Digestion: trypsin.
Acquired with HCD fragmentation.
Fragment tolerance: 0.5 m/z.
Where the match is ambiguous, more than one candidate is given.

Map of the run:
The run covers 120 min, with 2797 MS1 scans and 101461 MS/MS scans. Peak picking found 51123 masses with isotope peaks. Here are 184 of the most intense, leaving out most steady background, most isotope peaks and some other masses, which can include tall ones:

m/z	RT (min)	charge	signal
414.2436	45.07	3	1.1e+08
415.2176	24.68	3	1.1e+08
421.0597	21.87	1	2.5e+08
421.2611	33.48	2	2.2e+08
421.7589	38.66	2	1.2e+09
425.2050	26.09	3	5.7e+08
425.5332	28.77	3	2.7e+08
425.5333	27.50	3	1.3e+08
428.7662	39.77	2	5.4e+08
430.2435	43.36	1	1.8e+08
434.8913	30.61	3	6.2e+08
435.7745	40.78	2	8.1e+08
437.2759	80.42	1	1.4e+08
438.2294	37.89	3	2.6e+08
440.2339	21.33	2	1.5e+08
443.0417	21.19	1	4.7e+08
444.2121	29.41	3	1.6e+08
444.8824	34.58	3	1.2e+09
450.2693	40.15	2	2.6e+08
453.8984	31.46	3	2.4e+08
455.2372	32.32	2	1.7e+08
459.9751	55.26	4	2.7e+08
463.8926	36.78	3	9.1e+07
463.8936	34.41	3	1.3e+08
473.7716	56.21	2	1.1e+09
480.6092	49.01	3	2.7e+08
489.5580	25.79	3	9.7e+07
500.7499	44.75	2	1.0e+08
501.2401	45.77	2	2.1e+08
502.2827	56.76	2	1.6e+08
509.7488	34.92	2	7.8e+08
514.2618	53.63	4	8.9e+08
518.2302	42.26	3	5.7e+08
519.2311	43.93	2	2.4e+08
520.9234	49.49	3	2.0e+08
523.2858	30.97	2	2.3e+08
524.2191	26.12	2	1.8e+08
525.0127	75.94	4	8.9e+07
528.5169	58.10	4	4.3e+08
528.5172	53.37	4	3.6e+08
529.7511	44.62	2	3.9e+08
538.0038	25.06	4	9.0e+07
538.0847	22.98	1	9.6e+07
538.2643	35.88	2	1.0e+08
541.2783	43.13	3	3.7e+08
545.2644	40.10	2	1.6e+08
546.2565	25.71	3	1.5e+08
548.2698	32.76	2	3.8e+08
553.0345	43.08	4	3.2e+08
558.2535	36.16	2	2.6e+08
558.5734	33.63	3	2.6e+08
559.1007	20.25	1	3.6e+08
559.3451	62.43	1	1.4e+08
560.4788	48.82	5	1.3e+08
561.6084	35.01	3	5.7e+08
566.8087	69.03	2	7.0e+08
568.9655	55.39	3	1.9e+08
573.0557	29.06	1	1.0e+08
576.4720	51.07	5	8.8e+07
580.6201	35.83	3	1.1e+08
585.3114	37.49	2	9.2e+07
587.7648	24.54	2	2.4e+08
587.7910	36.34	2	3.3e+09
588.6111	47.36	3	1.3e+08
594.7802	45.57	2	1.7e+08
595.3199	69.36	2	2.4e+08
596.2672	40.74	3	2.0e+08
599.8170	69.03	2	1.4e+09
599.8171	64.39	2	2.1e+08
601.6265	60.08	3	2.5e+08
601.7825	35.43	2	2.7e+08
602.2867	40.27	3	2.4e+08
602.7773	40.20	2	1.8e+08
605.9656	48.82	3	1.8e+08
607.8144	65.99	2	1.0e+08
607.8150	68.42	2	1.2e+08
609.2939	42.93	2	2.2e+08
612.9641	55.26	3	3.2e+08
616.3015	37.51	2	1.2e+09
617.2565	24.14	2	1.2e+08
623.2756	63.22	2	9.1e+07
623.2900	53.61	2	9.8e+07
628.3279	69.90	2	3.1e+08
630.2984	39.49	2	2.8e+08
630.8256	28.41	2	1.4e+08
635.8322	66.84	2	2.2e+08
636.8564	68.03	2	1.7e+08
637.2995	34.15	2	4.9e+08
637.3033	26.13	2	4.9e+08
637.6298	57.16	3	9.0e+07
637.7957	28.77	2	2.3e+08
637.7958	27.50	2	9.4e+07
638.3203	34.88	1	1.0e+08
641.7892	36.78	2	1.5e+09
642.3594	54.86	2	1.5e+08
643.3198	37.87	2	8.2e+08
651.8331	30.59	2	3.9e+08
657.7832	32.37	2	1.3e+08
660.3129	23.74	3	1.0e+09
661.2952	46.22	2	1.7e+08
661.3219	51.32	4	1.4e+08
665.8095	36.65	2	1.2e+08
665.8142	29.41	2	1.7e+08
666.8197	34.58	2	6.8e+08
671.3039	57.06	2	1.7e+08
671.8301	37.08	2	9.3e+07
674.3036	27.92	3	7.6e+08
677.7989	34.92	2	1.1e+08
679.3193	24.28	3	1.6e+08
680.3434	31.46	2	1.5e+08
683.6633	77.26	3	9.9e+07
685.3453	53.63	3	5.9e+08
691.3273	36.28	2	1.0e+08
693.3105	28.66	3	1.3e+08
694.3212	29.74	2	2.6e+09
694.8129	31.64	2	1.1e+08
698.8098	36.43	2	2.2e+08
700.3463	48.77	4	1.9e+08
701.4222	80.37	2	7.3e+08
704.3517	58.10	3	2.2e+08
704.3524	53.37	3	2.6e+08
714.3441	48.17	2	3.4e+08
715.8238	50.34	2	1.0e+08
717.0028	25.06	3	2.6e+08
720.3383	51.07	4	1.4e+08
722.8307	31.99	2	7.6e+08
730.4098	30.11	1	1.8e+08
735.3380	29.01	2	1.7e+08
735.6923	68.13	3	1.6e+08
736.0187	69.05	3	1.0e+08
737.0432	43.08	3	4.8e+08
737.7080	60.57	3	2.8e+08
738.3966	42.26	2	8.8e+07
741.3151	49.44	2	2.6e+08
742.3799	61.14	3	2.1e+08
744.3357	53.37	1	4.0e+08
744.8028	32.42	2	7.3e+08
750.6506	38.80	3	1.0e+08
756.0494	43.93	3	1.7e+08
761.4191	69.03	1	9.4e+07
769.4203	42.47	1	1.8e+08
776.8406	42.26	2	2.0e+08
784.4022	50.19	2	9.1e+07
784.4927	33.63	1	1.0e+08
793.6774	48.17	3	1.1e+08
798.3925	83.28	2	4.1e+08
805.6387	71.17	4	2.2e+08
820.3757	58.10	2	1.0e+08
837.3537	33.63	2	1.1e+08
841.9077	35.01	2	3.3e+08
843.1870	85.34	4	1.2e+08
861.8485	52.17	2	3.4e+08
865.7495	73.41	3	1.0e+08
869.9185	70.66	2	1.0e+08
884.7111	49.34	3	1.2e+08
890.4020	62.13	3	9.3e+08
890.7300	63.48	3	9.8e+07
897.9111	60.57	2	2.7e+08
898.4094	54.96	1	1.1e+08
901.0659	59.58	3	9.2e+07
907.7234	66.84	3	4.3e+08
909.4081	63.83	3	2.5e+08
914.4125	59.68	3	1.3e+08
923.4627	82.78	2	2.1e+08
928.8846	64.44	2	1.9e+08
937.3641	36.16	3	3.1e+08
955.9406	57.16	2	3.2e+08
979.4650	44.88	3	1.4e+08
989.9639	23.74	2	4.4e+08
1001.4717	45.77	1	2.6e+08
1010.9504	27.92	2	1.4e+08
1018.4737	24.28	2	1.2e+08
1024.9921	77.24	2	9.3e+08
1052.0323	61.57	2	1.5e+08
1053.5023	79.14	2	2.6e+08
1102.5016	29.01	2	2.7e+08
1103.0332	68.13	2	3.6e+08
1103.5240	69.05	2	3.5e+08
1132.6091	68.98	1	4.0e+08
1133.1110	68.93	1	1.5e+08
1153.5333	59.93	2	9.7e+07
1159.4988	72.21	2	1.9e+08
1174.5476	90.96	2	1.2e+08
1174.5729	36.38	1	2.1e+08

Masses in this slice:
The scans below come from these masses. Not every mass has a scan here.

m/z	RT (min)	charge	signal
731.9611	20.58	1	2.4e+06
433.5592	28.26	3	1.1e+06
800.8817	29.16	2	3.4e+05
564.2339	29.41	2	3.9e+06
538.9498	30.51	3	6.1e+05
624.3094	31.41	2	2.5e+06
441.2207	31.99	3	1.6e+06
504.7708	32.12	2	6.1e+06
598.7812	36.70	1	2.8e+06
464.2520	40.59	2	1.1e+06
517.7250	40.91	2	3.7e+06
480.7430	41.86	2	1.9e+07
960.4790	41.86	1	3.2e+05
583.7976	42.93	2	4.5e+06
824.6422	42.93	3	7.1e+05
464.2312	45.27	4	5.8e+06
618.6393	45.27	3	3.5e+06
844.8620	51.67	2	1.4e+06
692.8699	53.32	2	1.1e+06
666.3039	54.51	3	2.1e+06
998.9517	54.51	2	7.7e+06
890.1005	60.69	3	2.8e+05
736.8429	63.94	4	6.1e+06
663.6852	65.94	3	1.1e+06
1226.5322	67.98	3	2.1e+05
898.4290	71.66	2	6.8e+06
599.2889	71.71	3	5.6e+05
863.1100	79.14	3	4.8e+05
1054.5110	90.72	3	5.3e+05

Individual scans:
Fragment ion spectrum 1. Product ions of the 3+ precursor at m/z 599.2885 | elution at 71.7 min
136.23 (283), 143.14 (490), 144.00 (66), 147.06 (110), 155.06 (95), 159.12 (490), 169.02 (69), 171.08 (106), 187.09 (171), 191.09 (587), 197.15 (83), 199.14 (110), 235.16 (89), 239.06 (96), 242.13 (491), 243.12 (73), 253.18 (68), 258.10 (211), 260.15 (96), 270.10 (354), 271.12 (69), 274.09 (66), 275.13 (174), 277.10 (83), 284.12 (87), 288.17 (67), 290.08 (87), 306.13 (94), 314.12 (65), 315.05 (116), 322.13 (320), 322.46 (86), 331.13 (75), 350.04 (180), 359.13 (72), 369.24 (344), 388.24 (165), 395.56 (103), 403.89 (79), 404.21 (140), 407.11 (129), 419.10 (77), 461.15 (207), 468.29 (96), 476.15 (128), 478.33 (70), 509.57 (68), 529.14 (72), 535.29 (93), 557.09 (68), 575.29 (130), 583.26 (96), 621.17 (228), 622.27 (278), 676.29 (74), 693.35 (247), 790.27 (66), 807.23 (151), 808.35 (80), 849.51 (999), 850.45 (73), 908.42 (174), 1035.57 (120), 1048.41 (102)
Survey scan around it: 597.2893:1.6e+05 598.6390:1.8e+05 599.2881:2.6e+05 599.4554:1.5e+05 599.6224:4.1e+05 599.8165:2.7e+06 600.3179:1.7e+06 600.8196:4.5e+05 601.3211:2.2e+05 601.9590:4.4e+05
Putative IDs:
* (cam)-LVVVDFSATWC(cam)GPC(cam)K	fairly confident
Ions assigned:
143.14  a(1)
147.06  y(1)
159.12  imm W
171.08  b(1)
242.13  a(2)
270.10  b(2)
290.08  y(2)-NH3
369.24  b(3)
404.21  y(3) or y(6)²⁺
461.15  y(4)
468.29  b(4)
583.26  b(5)
621.17  y(5)
790.27  y(6)-NH3
807.23  y(6)
808.35  y(6) isotope
908.42  y(7)
1048.41  y(9)-H2O

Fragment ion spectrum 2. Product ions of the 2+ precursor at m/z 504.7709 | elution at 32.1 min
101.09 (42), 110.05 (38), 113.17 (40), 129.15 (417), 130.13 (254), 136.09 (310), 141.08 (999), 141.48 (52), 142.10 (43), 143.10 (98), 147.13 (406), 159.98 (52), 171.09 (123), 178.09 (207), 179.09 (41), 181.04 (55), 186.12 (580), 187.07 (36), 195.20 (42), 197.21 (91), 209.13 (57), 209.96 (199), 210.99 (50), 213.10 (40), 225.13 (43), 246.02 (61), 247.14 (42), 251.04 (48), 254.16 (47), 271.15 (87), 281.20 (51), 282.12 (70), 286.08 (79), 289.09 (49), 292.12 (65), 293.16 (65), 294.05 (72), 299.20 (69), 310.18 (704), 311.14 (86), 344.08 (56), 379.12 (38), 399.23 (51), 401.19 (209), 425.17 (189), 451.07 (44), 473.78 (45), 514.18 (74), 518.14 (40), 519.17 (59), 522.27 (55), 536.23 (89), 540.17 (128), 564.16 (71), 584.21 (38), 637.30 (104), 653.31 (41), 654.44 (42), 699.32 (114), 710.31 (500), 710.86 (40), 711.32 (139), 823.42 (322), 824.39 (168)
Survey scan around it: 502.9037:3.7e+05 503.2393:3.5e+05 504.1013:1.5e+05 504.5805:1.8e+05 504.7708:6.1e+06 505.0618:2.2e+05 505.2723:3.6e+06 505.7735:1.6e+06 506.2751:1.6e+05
Putative IDs:
* (cam)-KLGLDDYK	leaning
* K(cam)LGLDDYK	doubtful
Localization is not certain.
Ions assigned, assuming the first:
129.15  y(1)-H2O
136.09  imm Y
147.13  y(1)
186.12  b(1)
271.15  a(2)
281.20  b(2)-H2O
282.12  b(2)-NH3
292.12  y(2)-H2O
299.20  b(2)
310.18  y(2)
425.17  y(3)
522.27  y(4)-H2O
540.17  y(4)
653.31  y(5)
699.32  b(6)
710.31  y(6)
823.42  y(7)
824.39  y(7) isotope

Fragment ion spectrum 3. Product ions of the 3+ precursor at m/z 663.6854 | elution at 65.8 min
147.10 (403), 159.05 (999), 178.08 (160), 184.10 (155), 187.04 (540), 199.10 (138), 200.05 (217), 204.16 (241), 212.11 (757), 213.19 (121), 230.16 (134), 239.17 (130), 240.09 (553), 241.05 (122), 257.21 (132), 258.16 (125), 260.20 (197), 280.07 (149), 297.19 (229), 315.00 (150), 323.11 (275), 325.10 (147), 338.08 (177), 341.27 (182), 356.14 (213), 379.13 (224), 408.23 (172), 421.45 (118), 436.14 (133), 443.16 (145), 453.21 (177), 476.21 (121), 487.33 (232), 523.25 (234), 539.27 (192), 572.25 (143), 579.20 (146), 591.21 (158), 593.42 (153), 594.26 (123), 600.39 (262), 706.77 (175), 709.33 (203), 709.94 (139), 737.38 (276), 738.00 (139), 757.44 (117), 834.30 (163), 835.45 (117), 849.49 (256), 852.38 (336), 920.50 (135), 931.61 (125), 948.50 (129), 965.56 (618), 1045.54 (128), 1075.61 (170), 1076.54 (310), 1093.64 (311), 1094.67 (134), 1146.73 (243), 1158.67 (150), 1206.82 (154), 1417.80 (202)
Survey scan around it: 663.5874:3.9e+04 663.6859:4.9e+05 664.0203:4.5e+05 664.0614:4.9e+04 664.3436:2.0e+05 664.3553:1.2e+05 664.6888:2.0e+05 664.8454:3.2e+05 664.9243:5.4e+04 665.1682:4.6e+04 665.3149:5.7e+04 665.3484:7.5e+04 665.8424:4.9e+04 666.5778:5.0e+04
Putative IDs:
* DAQQEPNIQLDHLNLLK	confident
Ions assigned:
147.10  y(1)
159.05  a(2)
187.04  b(2)
260.20  y(2)
297.19  b(3)-H2O
315.00  b(3)
443.16  b(4)
487.33  y(4)
572.25  b(5)
600.39  y(5)
709.33  y(12)²⁺
737.38  y(6)
852.38  y(7)
948.50  y(8)-NH3
965.56  y(8)
1075.61  y(9)-H2O
1093.64  y(9)
1094.67  y(9) isotope
1206.82  y(10)
1417.80  y(12)

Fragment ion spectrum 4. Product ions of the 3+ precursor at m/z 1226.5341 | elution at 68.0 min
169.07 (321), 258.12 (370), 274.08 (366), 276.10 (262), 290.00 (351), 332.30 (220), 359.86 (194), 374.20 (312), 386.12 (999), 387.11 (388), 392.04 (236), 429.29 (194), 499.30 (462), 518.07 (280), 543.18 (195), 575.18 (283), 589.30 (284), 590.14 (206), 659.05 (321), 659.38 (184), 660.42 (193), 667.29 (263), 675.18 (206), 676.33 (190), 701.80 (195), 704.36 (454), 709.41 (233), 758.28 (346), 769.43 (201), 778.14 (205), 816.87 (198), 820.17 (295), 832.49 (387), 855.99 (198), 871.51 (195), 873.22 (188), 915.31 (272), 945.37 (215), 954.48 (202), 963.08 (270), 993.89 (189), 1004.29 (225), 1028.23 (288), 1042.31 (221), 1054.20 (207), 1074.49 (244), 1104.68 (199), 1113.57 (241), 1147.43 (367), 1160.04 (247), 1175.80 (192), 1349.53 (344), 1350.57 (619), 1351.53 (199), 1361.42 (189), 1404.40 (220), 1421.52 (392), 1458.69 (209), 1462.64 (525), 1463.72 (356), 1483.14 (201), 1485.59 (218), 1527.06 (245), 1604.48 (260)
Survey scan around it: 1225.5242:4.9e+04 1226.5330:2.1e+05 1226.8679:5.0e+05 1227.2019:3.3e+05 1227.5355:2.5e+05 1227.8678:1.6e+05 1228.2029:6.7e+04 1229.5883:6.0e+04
Putative IDs:
* PVPC(cam)QIC(cam)VC(cam)DNGNVLC(cam)DDVIC(cam)DELKDC(cam)PNAK	fairly confident
Ions assigned:
169.07  a(2)
276.10  b(3)-H2O
332.30  y(3)
429.29  y(4)
589.30  y(5)
667.29  a(6)
704.36  y(6)
832.49  y(7)
945.37  y(8)
954.48  b(8)
1074.49  y(9)
1349.53  y(11)
1462.64  y(12)
1463.72  y(12) isotope
1483.14  y(25)-H2O²⁺

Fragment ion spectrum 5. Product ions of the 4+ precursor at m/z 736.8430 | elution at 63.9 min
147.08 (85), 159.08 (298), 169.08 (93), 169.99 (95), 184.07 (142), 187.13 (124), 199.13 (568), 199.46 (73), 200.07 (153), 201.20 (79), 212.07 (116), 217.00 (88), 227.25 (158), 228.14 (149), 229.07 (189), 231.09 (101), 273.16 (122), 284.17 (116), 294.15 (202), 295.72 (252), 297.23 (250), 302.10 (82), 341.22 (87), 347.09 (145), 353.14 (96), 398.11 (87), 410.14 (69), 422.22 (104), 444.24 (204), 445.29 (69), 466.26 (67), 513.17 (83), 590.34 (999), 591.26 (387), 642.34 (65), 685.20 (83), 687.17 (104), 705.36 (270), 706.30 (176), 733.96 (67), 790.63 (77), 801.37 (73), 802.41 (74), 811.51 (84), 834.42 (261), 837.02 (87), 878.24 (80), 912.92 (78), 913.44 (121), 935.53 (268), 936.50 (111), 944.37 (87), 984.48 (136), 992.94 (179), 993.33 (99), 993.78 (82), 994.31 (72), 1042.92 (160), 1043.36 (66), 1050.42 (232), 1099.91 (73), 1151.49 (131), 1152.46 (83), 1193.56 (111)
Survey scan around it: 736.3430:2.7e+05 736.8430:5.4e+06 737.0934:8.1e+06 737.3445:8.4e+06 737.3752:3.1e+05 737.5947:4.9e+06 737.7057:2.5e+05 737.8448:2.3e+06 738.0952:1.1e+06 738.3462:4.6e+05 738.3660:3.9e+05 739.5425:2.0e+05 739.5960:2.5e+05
Putative IDs:
* LLNNWDVC(cam)ADM(cam)VGTFTDTEDPAKFK	doubtful
* (cam)-LLNNWDVC(cam)ADMVGTFTDTEDPAKFK	doubtful
* LLNNWD(cam)VC(cam)ADMVGTFTDTEDPAKFK	doubtful
* LLNNWDVC(cam)AD(cam)MVGTFTDTEDPAKFK	doubtful
Localization is not certain.
Ions assigned, assuming the first:
147.08  y(1)
159.08  imm W
199.13  a(2)
227.25  b(2)
294.15  y(2)
295.72  y(5)²⁺
341.22  b(3)
353.14  y(6)²⁺
422.22  y(3)
590.34  y(5)
591.26  y(5) isotope
705.36  y(6)
834.42  y(7)
935.53  y(8)
936.50  y(8) isotope
1050.42  y(9)
1151.49  y(10)

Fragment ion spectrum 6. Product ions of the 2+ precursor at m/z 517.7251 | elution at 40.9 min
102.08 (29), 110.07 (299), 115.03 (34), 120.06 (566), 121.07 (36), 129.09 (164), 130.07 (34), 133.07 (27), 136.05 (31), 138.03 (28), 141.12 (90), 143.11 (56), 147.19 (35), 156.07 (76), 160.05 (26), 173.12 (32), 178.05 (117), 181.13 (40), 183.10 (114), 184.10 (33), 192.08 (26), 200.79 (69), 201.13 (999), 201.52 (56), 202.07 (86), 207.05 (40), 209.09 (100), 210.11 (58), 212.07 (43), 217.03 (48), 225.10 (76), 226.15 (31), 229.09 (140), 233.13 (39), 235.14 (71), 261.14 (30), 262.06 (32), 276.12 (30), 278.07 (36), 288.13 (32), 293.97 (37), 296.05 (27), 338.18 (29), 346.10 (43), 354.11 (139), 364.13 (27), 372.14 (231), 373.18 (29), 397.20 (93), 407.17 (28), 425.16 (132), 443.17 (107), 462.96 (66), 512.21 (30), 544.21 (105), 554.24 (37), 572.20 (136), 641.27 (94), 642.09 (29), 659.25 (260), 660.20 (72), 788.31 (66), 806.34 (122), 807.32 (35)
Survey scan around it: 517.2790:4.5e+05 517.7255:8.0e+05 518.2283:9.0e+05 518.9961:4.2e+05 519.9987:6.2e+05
Putative IDs:
* DLFSEAHSE	confident
Ions assigned:
110.07  imm H
120.06  imm F
201.13  a(2)
217.03  y(2)-H2O
229.09  b(2)
235.14  y(2)
354.11  y(3)-H2O
372.14  y(3)
373.18  y(3) isotope
425.16  y(4)-H2O
443.17  y(4)
554.24  y(5)-H2O
572.20  y(5)
641.27  y(6)-H2O
642.09  y(6)-H2O isotope
659.25  y(6)
660.20  y(6) isotope
788.31  y(7)-H2O
806.34  y(7)
807.32  y(7) isotope

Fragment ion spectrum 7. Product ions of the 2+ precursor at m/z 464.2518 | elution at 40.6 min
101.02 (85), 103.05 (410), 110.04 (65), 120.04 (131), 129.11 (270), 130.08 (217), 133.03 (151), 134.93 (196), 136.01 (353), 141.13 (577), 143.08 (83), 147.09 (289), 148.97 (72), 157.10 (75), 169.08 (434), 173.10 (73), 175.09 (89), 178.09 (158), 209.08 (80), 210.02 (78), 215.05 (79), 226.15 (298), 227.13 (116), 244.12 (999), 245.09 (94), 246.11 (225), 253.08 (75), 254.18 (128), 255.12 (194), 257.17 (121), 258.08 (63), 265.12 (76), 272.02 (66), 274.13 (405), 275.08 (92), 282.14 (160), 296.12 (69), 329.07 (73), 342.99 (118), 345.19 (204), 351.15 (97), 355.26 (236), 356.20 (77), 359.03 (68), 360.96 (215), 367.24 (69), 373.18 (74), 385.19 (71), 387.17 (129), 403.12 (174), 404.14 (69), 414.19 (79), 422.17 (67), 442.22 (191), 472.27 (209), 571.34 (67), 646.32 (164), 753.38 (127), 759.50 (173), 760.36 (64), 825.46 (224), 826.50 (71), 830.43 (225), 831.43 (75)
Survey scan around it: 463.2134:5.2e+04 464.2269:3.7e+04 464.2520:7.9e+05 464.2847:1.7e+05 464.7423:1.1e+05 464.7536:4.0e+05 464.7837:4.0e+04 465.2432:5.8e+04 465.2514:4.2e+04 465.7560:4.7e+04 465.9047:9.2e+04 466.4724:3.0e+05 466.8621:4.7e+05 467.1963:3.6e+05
Putative IDs:
* PALC(cam)LEPK	confident
Ions assigned:
129.11  y(1)-H2O
141.13  a(2)
147.09  y(1)
169.08  b(2)
226.15  y(2)-H2O
244.12  y(2)
254.18  a(3)
265.12  b(3)-NH3
282.14  b(3)
373.18  y(3)
414.19  a(4)
442.22  b(4)
646.32  y(5)
753.38  a(7)
759.50  y(6)
760.36  y(6) isotope
830.43  y(7)
831.43  y(7) isotope

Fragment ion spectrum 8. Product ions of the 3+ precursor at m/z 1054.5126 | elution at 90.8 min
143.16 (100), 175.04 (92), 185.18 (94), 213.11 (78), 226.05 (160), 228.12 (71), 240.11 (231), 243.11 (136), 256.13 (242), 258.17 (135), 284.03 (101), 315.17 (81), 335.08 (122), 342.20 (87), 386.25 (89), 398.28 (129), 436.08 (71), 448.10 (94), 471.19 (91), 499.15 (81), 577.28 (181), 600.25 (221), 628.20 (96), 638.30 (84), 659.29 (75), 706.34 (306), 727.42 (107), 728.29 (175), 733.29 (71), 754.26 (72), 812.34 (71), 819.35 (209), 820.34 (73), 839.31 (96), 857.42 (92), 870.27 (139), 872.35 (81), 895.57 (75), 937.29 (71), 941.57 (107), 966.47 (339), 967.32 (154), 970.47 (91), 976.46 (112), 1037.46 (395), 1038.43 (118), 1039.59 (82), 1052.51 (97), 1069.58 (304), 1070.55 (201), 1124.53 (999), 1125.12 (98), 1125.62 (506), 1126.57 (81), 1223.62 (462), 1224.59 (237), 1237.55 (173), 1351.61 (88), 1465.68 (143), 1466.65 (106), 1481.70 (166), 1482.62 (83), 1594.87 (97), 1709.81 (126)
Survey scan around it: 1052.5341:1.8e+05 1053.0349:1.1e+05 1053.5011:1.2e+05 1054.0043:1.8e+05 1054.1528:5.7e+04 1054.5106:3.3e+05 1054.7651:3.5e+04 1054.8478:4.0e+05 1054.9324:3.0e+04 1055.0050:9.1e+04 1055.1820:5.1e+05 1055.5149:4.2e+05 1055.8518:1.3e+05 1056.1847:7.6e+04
Putative IDs:
* VIEKPTGSEQPAGC(cam)LENQVSAFLEEIC(cam)R	confident
Ions assigned:
175.04  y(1)
185.18  a(2)
213.11  b(2)
335.08  y(2)
342.20  b(3)
448.10  y(3)
471.19  b(9)²⁺
577.28  y(4)
706.34  y(5)
728.29  b(14)²⁺
733.29  y(12)²⁺
812.34  b(8)
819.35  y(6)
820.34  y(6) isotope
941.57  b(9)
966.47  y(7)
967.32  y(7) isotope
1037.46  y(8)
1038.43  y(8) isotope
1052.51  b(10)-NH3
1069.58  b(10)
1070.55  b(10) isotope
1124.53  y(9)
1223.62  y(10)
1224.59  y(10) isotope
1237.55  b(12)
1351.61  y(11)
1465.68  y(12)
1466.65  y(12) isotope
1594.87  y(13)

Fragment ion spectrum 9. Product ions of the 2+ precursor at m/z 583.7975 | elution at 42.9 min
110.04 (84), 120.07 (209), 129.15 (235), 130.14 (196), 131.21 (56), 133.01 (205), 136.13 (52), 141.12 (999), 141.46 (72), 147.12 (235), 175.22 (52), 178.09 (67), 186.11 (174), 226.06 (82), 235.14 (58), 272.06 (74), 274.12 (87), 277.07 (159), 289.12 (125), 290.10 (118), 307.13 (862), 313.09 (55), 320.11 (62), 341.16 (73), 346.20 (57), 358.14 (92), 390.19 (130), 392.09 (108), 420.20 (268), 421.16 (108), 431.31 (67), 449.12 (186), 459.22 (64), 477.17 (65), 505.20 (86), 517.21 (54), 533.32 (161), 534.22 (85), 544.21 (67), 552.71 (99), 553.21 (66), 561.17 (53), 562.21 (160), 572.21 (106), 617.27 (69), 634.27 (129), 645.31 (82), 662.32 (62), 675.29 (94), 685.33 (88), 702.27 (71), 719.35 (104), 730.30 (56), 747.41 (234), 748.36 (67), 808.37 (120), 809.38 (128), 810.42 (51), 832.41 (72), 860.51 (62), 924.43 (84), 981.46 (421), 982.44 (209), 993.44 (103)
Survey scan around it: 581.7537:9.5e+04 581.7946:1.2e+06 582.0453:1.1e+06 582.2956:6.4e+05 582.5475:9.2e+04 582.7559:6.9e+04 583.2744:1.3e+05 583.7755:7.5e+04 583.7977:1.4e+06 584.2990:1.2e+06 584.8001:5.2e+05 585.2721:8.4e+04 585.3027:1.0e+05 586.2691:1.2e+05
Putative IDs:
* (cam)-KGDFELLC(cam)K	leaning
* K(cam)GDFELLC(cam)K	doubtful
Localization is not certain.
Ions assigned, assuming the first:
120.07  imm F
129.15  y(1)-H2O
147.12  y(1)
186.11  b(1)
226.06  b(2)-NH3
289.12  y(2)-H2O
307.13  y(2)
341.16  b(3)-NH3
358.14  b(3)
420.20  y(3)
477.17  a(4)
505.20  b(4)
533.32  y(4)
617.27  b(5)-NH3
634.27  b(5)
645.31  y(5)-NH3
662.32  y(5)
719.35  a(6)
730.30  b(6)-NH3
747.41  b(6)
748.36  b(6) isotope
809.38  y(6)
810.42  y(6) isotope
832.41  a(7)
860.51  b(7)
924.43  y(7)
981.46  y(8)
982.44  y(8) isotope

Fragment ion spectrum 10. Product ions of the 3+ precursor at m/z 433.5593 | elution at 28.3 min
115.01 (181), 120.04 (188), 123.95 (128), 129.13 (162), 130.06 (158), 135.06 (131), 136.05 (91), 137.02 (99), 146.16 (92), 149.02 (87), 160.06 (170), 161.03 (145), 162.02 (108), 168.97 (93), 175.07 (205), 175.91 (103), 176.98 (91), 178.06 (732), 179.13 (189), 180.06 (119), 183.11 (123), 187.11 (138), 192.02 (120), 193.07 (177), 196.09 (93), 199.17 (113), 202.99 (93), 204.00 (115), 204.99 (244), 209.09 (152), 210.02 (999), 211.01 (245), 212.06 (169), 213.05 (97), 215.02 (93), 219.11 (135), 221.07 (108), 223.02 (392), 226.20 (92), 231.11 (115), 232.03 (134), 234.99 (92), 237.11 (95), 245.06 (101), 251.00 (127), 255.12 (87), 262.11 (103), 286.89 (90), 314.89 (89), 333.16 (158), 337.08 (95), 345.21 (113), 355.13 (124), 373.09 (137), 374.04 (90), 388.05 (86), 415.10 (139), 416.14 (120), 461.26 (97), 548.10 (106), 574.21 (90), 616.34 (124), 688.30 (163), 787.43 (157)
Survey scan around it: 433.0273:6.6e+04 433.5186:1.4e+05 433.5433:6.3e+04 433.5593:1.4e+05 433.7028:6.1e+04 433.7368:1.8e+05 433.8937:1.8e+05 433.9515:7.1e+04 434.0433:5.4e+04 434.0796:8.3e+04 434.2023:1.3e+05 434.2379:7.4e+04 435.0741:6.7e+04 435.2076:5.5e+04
Putative IDs:
* LNM(ox)HVNIQTGR	fairly confident
Ions assigned:
175.07  y(1)
210.02  b(2)-H2O
232.03  y(2)
333.16  y(3)
461.26  y(4)
574.21  y(5)
688.30  y(6)
787.43  y(7)

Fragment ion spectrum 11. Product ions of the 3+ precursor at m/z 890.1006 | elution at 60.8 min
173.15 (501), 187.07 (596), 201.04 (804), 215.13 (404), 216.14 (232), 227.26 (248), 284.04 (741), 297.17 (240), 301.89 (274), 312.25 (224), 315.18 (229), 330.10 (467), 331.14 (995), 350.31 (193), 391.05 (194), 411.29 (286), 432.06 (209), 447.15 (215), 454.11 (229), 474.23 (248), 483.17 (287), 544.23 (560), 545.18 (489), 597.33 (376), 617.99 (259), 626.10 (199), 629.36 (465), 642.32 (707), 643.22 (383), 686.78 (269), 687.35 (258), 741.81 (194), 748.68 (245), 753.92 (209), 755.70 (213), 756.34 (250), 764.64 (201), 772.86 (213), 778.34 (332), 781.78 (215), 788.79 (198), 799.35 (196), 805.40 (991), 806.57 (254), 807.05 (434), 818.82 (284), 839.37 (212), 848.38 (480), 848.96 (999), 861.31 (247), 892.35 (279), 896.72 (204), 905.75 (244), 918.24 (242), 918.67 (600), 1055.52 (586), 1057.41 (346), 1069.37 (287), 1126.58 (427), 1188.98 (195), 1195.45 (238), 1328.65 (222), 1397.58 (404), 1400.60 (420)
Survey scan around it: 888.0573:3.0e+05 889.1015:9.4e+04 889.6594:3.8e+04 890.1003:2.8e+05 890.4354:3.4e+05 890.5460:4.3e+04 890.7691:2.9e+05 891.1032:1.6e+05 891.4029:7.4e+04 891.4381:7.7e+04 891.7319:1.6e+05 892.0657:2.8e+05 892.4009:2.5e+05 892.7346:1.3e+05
Putative IDs:
* DVSLEVSQDPAQASDAHIYPVDVGR	confident
Ions assigned:
187.07  a(2)
215.13  b(2)
331.14  y(3)
544.23  b(5)
642.32  y(6)
764.64  y(14)²⁺
805.40  y(7)
806.57  y(7) isotope
818.82  y(23)³⁺
839.37  y(16)-H2O²⁺
848.38  y(16)²⁺
905.75  y(17)²⁺
918.67  y(8)
1055.52  y(9)
1126.58  y(10)
1328.65  y(12)

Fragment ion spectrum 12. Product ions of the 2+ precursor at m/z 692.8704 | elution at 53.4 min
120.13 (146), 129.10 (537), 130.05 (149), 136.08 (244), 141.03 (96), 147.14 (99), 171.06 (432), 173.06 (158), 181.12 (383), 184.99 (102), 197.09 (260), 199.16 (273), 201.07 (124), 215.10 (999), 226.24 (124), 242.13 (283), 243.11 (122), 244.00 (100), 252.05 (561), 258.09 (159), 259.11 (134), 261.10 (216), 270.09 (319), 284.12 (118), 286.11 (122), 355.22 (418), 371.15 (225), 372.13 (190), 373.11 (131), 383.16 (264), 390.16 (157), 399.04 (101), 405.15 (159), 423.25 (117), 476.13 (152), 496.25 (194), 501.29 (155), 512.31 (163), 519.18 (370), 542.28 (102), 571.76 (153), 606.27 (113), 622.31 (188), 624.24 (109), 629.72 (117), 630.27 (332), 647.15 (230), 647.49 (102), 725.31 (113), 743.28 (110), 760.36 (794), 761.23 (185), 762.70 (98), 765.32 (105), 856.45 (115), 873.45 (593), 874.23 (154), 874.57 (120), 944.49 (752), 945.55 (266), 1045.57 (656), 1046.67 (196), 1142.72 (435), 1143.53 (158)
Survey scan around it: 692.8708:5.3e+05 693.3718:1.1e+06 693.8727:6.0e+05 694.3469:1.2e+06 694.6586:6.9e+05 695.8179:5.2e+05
Putative IDs:
* ELPTAILQEENK	confident
Ions assigned:
129.10  y(1)-H2O
147.14  y(1)
215.10  a(2)
261.10  y(2)
390.16  y(3)
423.25  b(4)-H2O
512.31  b(5)
519.18  y(4)
571.76  y(10)²⁺
630.27  y(5)-NH3
647.15  y(5)
760.36  y(6)
761.23  y(6) isotope
856.45  y(7)-NH3
873.45  y(7)
944.49  y(8)
945.55  y(8) isotope
1045.57  y(9)
1046.67  y(9) isotope
1142.72  y(10)
1143.53  y(10) isotope

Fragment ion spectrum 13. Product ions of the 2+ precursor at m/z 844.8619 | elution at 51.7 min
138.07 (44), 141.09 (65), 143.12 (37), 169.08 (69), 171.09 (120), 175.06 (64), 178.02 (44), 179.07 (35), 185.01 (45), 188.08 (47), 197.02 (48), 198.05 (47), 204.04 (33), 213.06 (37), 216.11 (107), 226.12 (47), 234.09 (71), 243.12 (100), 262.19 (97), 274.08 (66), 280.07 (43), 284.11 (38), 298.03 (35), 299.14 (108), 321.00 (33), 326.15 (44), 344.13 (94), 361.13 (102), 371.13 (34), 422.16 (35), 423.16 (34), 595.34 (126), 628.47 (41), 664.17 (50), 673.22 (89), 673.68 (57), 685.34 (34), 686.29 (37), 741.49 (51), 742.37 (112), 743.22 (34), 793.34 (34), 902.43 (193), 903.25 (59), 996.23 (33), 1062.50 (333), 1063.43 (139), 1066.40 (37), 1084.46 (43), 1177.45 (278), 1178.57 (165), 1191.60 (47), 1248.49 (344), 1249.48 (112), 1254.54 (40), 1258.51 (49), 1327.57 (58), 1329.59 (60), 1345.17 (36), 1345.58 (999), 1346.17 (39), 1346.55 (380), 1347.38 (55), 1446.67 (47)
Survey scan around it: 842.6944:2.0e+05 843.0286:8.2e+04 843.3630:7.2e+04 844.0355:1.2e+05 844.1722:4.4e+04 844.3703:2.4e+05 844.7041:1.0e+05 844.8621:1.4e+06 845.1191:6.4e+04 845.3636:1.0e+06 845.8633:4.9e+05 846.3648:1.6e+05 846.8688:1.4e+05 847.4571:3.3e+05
Putative IDs:
* GANTPADC(cam)C(cam)FSFVSR	confident
Ions assigned:
175.06  y(1)
226.12  b(3)-NH3
243.12  b(3)
262.19  y(2)
326.15  b(4)-H2O
344.13  b(4)
361.13  y(3)
595.34  y(5)
673.22  y(11)²⁺
742.37  y(6)
743.22  y(6) isotope
902.43  y(7)
903.25  y(7) isotope
1062.50  y(8)
1063.43  y(8) isotope
1066.40  a(10)
1177.45  y(9)
1178.57  y(9) isotope
1248.49  y(10)
1249.48  y(10) isotope
1327.57  y(11)-H2O
1345.58  y(11)
1446.67  y(12)

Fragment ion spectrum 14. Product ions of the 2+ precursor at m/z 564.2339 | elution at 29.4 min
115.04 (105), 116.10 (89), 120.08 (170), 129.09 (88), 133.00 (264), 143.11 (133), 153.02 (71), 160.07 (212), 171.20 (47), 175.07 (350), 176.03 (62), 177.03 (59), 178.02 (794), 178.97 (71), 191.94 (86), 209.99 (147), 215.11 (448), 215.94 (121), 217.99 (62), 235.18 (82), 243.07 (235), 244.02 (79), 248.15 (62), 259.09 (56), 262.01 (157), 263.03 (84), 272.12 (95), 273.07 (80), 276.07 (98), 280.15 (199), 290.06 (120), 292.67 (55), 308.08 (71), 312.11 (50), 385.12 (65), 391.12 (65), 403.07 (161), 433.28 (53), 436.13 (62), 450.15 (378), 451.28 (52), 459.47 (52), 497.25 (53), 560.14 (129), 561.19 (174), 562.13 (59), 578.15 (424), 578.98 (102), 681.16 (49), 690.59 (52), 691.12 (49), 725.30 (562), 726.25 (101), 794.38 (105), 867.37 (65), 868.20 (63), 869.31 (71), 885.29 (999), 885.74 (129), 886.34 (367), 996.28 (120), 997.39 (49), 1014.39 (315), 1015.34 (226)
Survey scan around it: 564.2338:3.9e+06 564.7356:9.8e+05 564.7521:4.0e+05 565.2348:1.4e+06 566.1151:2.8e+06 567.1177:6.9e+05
Putative IDs:
* LEC(cam)FQC(cam)DR	confident
Ions assigned:
120.08  imm F
175.07  y(1)
215.11  a(2)
243.07  b(2)
272.12  y(2)-H2O
290.06  y(2)
385.12  b(3)-H2O
403.07  b(3)
450.15  y(3)
451.28  y(3) isotope
560.14  y(4)-H2O
561.19  y(4)-NH3
562.13  y(4)-NH3 isotope
578.15  y(4)
578.98  y(4) isotope
725.30  y(5)
726.25  y(5) isotope
867.37  y(6)-H2O
885.29  y(6)
996.28  y(7)-H2O
1014.39  y(7)
1015.34  y(7) isotope

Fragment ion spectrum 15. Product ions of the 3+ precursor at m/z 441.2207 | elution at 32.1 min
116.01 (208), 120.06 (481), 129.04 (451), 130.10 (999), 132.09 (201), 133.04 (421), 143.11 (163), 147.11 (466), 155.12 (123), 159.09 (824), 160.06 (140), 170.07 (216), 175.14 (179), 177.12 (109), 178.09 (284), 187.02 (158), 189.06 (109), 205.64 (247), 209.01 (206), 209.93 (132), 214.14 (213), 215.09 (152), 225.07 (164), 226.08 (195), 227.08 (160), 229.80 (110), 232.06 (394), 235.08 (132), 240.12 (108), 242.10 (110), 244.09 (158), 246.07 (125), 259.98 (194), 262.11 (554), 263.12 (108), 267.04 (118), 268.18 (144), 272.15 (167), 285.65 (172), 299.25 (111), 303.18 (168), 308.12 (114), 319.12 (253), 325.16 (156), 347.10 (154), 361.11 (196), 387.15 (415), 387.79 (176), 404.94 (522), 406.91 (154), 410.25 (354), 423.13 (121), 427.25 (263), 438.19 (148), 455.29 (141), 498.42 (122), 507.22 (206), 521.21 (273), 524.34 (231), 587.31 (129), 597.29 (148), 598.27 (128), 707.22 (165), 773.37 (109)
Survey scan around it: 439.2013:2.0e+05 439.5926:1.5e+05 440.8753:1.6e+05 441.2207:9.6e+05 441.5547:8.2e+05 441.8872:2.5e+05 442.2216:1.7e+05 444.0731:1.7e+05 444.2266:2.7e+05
Putative IDs:
* KRGIC(cam)WC(cam)VDK	fairly confident
* KRGLC(cam)WC(cam)VDK	doubtful
Leucine and isoleucine cannot be told apart here.
Ions assigned, assuming the first:
129.04  y(1)-H2O
143.11  b(2)²⁺
147.11  y(1)
159.09  imm W
244.09  y(2)-H2O
262.11  y(2)
268.18  b(2)-NH3 or b(6)³⁺
308.12  b(5)²⁺
325.16  b(3)-NH3
361.11  y(3)
455.29  b(4)
521.21  y(4)
597.29  y(9)²⁺ or b(5)-H2O
707.22  y(5)

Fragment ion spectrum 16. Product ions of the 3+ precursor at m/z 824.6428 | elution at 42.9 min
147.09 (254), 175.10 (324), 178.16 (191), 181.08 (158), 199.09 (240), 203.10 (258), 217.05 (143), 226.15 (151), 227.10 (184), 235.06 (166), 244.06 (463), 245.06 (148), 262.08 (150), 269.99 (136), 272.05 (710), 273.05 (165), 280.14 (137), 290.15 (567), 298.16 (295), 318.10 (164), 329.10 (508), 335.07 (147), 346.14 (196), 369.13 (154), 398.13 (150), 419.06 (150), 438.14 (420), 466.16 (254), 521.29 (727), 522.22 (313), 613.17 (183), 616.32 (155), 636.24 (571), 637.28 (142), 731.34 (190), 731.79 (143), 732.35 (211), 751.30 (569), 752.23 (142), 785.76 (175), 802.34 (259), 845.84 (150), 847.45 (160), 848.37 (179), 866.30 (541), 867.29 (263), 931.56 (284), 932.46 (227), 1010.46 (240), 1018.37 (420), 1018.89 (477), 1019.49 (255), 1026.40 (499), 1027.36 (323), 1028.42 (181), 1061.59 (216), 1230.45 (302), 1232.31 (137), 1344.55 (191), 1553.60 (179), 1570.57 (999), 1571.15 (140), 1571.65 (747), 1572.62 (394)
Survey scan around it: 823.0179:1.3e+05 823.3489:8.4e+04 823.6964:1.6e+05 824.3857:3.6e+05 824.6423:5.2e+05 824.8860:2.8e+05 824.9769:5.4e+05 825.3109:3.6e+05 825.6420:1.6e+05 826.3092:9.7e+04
Putative IDs:
* EC(cam)FPAC(cam)HPENGFC(cam)DDDSVC(cam)R	confident
Ions assigned:
175.10  y(1)
262.08  a(2)
272.05  b(2)-H2O
290.15  b(2)
318.10  y(2)-NH3
335.07  y(2)
419.06  b(3)-H2O
521.29  y(4)
522.22  y(4) isotope
636.24  y(5)
637.28  y(5) isotope
751.30  y(6)
752.23  y(6) isotope
785.76  y(13)²⁺
848.37  y(7)-H2O
866.30  y(7)
867.29  y(7) isotope
1018.37  y(17)²⁺
1026.40  y(8)
1027.36  y(8) isotope
1230.45  y(10)
1344.55  y(11)
1553.60  y(13)-NH3
1570.57  y(13)

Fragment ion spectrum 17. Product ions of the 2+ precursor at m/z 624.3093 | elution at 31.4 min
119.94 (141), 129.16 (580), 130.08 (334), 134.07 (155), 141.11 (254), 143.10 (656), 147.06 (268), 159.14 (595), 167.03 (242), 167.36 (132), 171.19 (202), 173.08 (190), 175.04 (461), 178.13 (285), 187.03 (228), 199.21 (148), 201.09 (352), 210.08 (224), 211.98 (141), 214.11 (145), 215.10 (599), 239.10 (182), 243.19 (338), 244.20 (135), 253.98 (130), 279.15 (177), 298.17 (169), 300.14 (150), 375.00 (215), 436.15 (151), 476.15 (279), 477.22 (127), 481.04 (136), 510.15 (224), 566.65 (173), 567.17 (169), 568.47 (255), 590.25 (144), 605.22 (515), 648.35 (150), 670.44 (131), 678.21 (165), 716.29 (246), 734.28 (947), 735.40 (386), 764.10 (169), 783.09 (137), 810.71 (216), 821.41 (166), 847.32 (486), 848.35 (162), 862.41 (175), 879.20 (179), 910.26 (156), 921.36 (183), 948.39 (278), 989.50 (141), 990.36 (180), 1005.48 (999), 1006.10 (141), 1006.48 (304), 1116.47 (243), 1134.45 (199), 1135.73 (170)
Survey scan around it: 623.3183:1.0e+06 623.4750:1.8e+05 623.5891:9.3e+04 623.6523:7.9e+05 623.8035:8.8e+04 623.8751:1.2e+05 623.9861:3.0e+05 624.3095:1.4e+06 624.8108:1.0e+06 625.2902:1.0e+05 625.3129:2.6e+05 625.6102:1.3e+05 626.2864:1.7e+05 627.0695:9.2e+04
Putative IDs:
* LEGTLEETEAR	confident
Ions assigned:
175.04  y(1)
215.10  a(2)
243.19  b(2)
300.14  b(3)
375.00  y(3)
476.15  y(4)
605.22  y(5)
716.29  y(6)-H2O
734.28  y(6)
735.40  y(6) isotope
847.32  y(7)
848.35  y(7) isotope
948.39  y(8)
1005.48  y(9)
1116.47  y(10)-H2O
1134.45  y(10)

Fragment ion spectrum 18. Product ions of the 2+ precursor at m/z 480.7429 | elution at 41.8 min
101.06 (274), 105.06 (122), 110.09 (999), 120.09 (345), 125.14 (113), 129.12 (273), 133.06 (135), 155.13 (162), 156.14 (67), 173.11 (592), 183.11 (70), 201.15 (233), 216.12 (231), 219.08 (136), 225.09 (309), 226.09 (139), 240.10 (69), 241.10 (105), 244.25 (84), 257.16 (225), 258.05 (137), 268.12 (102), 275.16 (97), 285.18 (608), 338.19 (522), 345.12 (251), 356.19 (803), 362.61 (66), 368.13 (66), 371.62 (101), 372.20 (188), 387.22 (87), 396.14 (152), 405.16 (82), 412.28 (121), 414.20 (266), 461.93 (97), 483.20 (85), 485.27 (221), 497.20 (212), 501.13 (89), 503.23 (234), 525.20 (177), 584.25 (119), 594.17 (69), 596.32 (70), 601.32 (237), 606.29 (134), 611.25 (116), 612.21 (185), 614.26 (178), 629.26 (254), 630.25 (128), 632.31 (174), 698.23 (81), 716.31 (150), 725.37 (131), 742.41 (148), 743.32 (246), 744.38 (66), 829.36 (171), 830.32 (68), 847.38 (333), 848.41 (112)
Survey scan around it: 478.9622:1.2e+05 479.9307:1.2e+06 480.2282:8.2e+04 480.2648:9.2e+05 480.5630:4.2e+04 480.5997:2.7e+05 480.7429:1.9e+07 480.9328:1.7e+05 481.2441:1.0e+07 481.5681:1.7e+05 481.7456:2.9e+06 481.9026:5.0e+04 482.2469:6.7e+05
Putative IDs:
* LSQEFHSL	confident
Ions assigned:
110.09  imm H
120.09  imm F
173.11  a(2)
183.11  b(2)-H2O
201.15  b(2)
219.08  y(2)
338.19  y(3)-H2O
356.19  y(3)
485.27  y(4)-H2O
503.23  y(4)
614.26  y(5)-H2O
632.31  y(5)
725.37  b(6)-NH3
742.41  b(6)
743.32  y(6)-NH3
744.38  y(6)-NH3 isotope
829.36  b(7)
847.38  y(7)
848.41  y(7) isotope

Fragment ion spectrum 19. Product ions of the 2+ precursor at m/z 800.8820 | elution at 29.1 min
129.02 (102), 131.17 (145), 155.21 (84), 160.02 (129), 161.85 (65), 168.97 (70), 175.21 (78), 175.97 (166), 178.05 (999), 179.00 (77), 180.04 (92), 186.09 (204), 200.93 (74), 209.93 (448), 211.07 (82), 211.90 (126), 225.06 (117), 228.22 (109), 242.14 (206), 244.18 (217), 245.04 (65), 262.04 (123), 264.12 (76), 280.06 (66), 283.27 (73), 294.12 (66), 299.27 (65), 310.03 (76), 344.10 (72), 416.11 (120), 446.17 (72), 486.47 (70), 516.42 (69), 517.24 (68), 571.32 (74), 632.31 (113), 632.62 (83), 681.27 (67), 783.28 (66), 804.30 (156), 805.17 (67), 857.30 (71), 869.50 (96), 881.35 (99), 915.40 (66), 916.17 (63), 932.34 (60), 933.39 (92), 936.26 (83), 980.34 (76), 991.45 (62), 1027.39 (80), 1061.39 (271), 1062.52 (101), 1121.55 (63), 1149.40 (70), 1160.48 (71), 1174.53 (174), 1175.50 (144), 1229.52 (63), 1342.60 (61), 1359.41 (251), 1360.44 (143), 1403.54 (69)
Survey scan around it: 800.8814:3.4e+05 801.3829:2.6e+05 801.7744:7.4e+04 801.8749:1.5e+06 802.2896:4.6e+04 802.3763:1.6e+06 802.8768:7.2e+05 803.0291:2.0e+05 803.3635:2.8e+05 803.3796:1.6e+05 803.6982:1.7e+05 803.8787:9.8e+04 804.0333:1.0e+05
Putative IDs:
* LQGQLEQGDDAAAER	confident
Ions assigned:
175.21  y(1)
225.06  b(2)-NH3
242.14  b(2)
299.27  b(3)
446.17  y(4)
517.24  y(5)
632.31  y(6)
804.30  y(8)
805.17  y(8) isotope
915.40  y(9)-NH3
932.34  y(9)
1061.39  y(10)
1062.52  y(10) isotope
1174.53  y(11)
1175.50  y(11) isotope
1342.60  y(13)-NH3

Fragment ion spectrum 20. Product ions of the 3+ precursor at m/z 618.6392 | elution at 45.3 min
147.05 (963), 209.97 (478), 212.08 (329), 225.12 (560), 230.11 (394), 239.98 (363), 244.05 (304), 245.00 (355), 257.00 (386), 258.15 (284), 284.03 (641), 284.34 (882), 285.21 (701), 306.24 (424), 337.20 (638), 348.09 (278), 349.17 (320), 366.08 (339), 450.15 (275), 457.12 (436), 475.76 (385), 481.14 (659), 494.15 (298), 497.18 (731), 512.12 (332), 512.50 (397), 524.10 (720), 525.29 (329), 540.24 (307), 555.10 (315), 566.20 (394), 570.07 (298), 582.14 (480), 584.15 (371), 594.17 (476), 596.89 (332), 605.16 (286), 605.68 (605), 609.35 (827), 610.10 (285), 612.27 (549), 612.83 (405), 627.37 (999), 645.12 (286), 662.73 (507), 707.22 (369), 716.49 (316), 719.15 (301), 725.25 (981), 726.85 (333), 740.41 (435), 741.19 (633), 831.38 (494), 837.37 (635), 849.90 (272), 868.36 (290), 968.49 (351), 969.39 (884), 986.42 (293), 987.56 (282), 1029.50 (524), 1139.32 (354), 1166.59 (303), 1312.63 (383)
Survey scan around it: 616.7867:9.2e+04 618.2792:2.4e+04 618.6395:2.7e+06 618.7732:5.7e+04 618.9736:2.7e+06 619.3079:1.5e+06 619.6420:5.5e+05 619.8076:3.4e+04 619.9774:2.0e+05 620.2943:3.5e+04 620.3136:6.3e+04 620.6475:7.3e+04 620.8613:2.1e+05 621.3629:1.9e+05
Putative IDs:
* QEFHSLEDKLDLDHK	confident
Ions assigned:
147.05  y(1)
230.11  a(2)
284.34  y(2)
494.15  b(8)²⁺ or y(4)-H2O
512.50  y(4)
570.07  b(14)³⁺ or y(14)-H2O³⁺
605.16  b(10)-H2O²⁺ or y(10)-NH3²⁺
610.10  y(5)-NH3
612.83  precursor-H2O³⁺
627.37  y(5)
740.41  y(6)
868.36  y(7)
986.42  b(8)
1312.63  y(11)

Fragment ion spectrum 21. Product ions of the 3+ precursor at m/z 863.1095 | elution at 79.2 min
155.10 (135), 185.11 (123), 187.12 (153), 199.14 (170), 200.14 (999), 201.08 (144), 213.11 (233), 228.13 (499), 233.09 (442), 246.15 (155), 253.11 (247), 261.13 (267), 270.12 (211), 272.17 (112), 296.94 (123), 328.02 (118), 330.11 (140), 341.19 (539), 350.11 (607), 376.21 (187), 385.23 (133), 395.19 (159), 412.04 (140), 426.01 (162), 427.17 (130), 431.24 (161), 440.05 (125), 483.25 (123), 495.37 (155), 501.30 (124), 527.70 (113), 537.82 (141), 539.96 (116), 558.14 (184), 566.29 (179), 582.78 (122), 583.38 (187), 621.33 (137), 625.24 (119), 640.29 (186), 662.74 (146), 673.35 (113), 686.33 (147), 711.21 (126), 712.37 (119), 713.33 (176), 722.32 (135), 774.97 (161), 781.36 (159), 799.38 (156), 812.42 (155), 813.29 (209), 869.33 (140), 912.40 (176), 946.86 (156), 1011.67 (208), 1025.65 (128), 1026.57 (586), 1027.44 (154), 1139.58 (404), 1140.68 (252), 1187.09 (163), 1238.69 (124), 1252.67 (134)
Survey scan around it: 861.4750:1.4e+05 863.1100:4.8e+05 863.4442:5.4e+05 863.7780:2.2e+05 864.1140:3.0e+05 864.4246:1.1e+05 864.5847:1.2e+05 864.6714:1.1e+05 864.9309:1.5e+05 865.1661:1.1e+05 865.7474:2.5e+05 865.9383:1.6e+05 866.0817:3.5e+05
Putative IDs:
* NIILEEGKEILVGDVGQTVDDPYA	fairly confident
Ions assigned:
200.14  a(2)
228.13  b(2)
253.11  y(2)
341.19  b(3)
350.11  y(3)
566.29  b(5)-NH3
583.38  b(5)
812.42  b(15)²⁺
1026.57  b(9)
1027.44  b(9) isotope
1139.58  b(10)
1140.68  b(10) isotope
1252.67  b(11)

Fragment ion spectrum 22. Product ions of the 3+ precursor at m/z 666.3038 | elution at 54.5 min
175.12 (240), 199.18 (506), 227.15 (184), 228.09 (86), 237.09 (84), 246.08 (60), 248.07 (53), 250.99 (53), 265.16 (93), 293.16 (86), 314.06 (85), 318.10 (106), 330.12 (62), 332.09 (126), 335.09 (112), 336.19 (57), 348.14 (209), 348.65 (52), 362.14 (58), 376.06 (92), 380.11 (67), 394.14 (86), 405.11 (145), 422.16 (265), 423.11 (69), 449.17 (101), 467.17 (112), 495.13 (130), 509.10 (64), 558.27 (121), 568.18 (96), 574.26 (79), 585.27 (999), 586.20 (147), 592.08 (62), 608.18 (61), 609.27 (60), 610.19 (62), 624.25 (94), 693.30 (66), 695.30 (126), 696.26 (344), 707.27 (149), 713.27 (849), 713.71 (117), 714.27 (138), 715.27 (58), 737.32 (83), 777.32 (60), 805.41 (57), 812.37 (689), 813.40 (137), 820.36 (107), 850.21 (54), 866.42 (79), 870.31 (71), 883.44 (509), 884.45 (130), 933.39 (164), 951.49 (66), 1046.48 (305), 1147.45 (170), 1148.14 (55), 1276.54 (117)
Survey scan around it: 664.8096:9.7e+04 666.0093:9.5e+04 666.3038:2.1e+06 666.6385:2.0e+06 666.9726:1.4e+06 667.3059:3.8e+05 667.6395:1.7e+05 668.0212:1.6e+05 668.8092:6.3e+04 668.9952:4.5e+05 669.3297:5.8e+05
Putative IDs:
* IIDTDYETYAVQYSC(cam)R	confident
Ions assigned:
175.12  y(1)
199.18  a(2)
227.15  b(2)
293.16  y(4)²⁺
318.10  y(2)-NH3
335.09  y(2)
405.11  y(3)-NH3
422.16  y(3)
423.11  y(3) isotope
467.17  b(8)-H2O²⁺
558.27  b(5)
568.18  y(4)-NH3
574.26  y(9)²⁺
585.27  y(4)
586.20  y(4) isotope
693.30  a(6)
695.30  y(5)-H2O
696.26  y(5)-NH3
707.27  b(12)²⁺
713.27  y(5)
812.37  y(6)
813.40  y(6) isotope
866.42  y(7)-NH3
883.44  y(7)
884.45  y(7) isotope
933.39  b(8)-H2O or y(15)-H2O²⁺
951.49  b(8)
1046.48  y(8)
1147.45  y(9)
1276.54  y(10)

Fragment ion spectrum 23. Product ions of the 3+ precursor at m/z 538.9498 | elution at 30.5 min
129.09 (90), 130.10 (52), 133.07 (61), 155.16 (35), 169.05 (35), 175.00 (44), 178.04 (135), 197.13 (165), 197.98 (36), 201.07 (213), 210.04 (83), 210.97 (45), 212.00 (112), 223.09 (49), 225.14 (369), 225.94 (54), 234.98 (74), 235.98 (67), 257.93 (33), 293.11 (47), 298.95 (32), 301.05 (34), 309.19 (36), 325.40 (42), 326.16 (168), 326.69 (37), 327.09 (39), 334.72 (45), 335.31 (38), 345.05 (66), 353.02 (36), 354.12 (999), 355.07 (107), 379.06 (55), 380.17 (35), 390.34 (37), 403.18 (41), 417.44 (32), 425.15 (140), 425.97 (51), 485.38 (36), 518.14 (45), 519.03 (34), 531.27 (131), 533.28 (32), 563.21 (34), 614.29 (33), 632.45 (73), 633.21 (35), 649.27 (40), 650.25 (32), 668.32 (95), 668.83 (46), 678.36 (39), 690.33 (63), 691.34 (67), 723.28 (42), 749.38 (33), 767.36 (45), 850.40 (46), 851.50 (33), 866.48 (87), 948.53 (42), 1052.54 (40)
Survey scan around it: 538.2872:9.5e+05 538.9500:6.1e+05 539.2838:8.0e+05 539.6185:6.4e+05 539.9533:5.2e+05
Putative IDs:
* HPQEASVVVHQVER	confident
Ions assigned:
175.00  y(1)
234.98  b(2)
403.18  y(3)
531.27  y(4)
563.21  b(5)
668.32  y(5)
767.36  y(6)
866.48  y(7)
1052.54  y(9)

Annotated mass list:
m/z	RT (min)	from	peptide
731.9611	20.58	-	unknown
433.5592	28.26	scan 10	LNM(ox)HVNIQTGR
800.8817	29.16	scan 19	LQGQLEQGDDAAAER
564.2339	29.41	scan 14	LEC(cam)FQC(cam)DR
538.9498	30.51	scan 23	HPQEASVVVHQVER
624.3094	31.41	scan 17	LEGTLEETEAR
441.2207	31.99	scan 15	KRGIC(cam)WC(cam)VDK
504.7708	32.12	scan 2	(cam)-KLGLDDYK (site uncertain)
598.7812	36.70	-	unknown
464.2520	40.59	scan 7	PALC(cam)LEPK
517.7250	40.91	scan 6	DLFSEAHSE
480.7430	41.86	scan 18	LSQEFHSL
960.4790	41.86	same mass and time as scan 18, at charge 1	LSQEFHSL
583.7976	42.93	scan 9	(cam)-KGDFELLC(cam)K (site uncertain)
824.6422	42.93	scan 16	EC(cam)FPAC(cam)HPENGFC(cam)DDDSVC(cam)R
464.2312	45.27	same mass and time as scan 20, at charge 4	QEFHSLEDKLDLDHK
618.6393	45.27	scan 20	QEFHSLEDKLDLDHK
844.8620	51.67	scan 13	GANTPADC(cam)C(cam)FSFVSR
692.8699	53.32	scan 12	ELPTAILQEENK
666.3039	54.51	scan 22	IIDTDYETYAVQYSC(cam)R
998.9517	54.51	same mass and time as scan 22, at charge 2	IIDTDYETYAVQYSC(cam)R
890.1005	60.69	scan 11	DVSLEVSQDPAQASDAHIYPVDVGR
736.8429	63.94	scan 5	LLNNWDVC(cam)ADM(cam)VGTFTDTEDPAKFK (only a guess)
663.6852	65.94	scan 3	DAQQEPNIQLDHLNLLK
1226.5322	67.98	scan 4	PVPC(cam)QIC(cam)VC(cam)DNGNVLC(cam)DDVIC(cam)DELKDC(cam)PNAK
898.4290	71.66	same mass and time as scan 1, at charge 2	(cam)-LVVVDFSATWC(cam)GPC(cam)K
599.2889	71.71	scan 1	(cam)-LVVVDFSATWC(cam)GPC(cam)K
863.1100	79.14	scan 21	NIILEEGKEILVGDVGQTVDDPYA
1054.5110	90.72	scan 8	VIEKPTGSEQPAGC(cam)LENQVSAFLEEIC(cam)R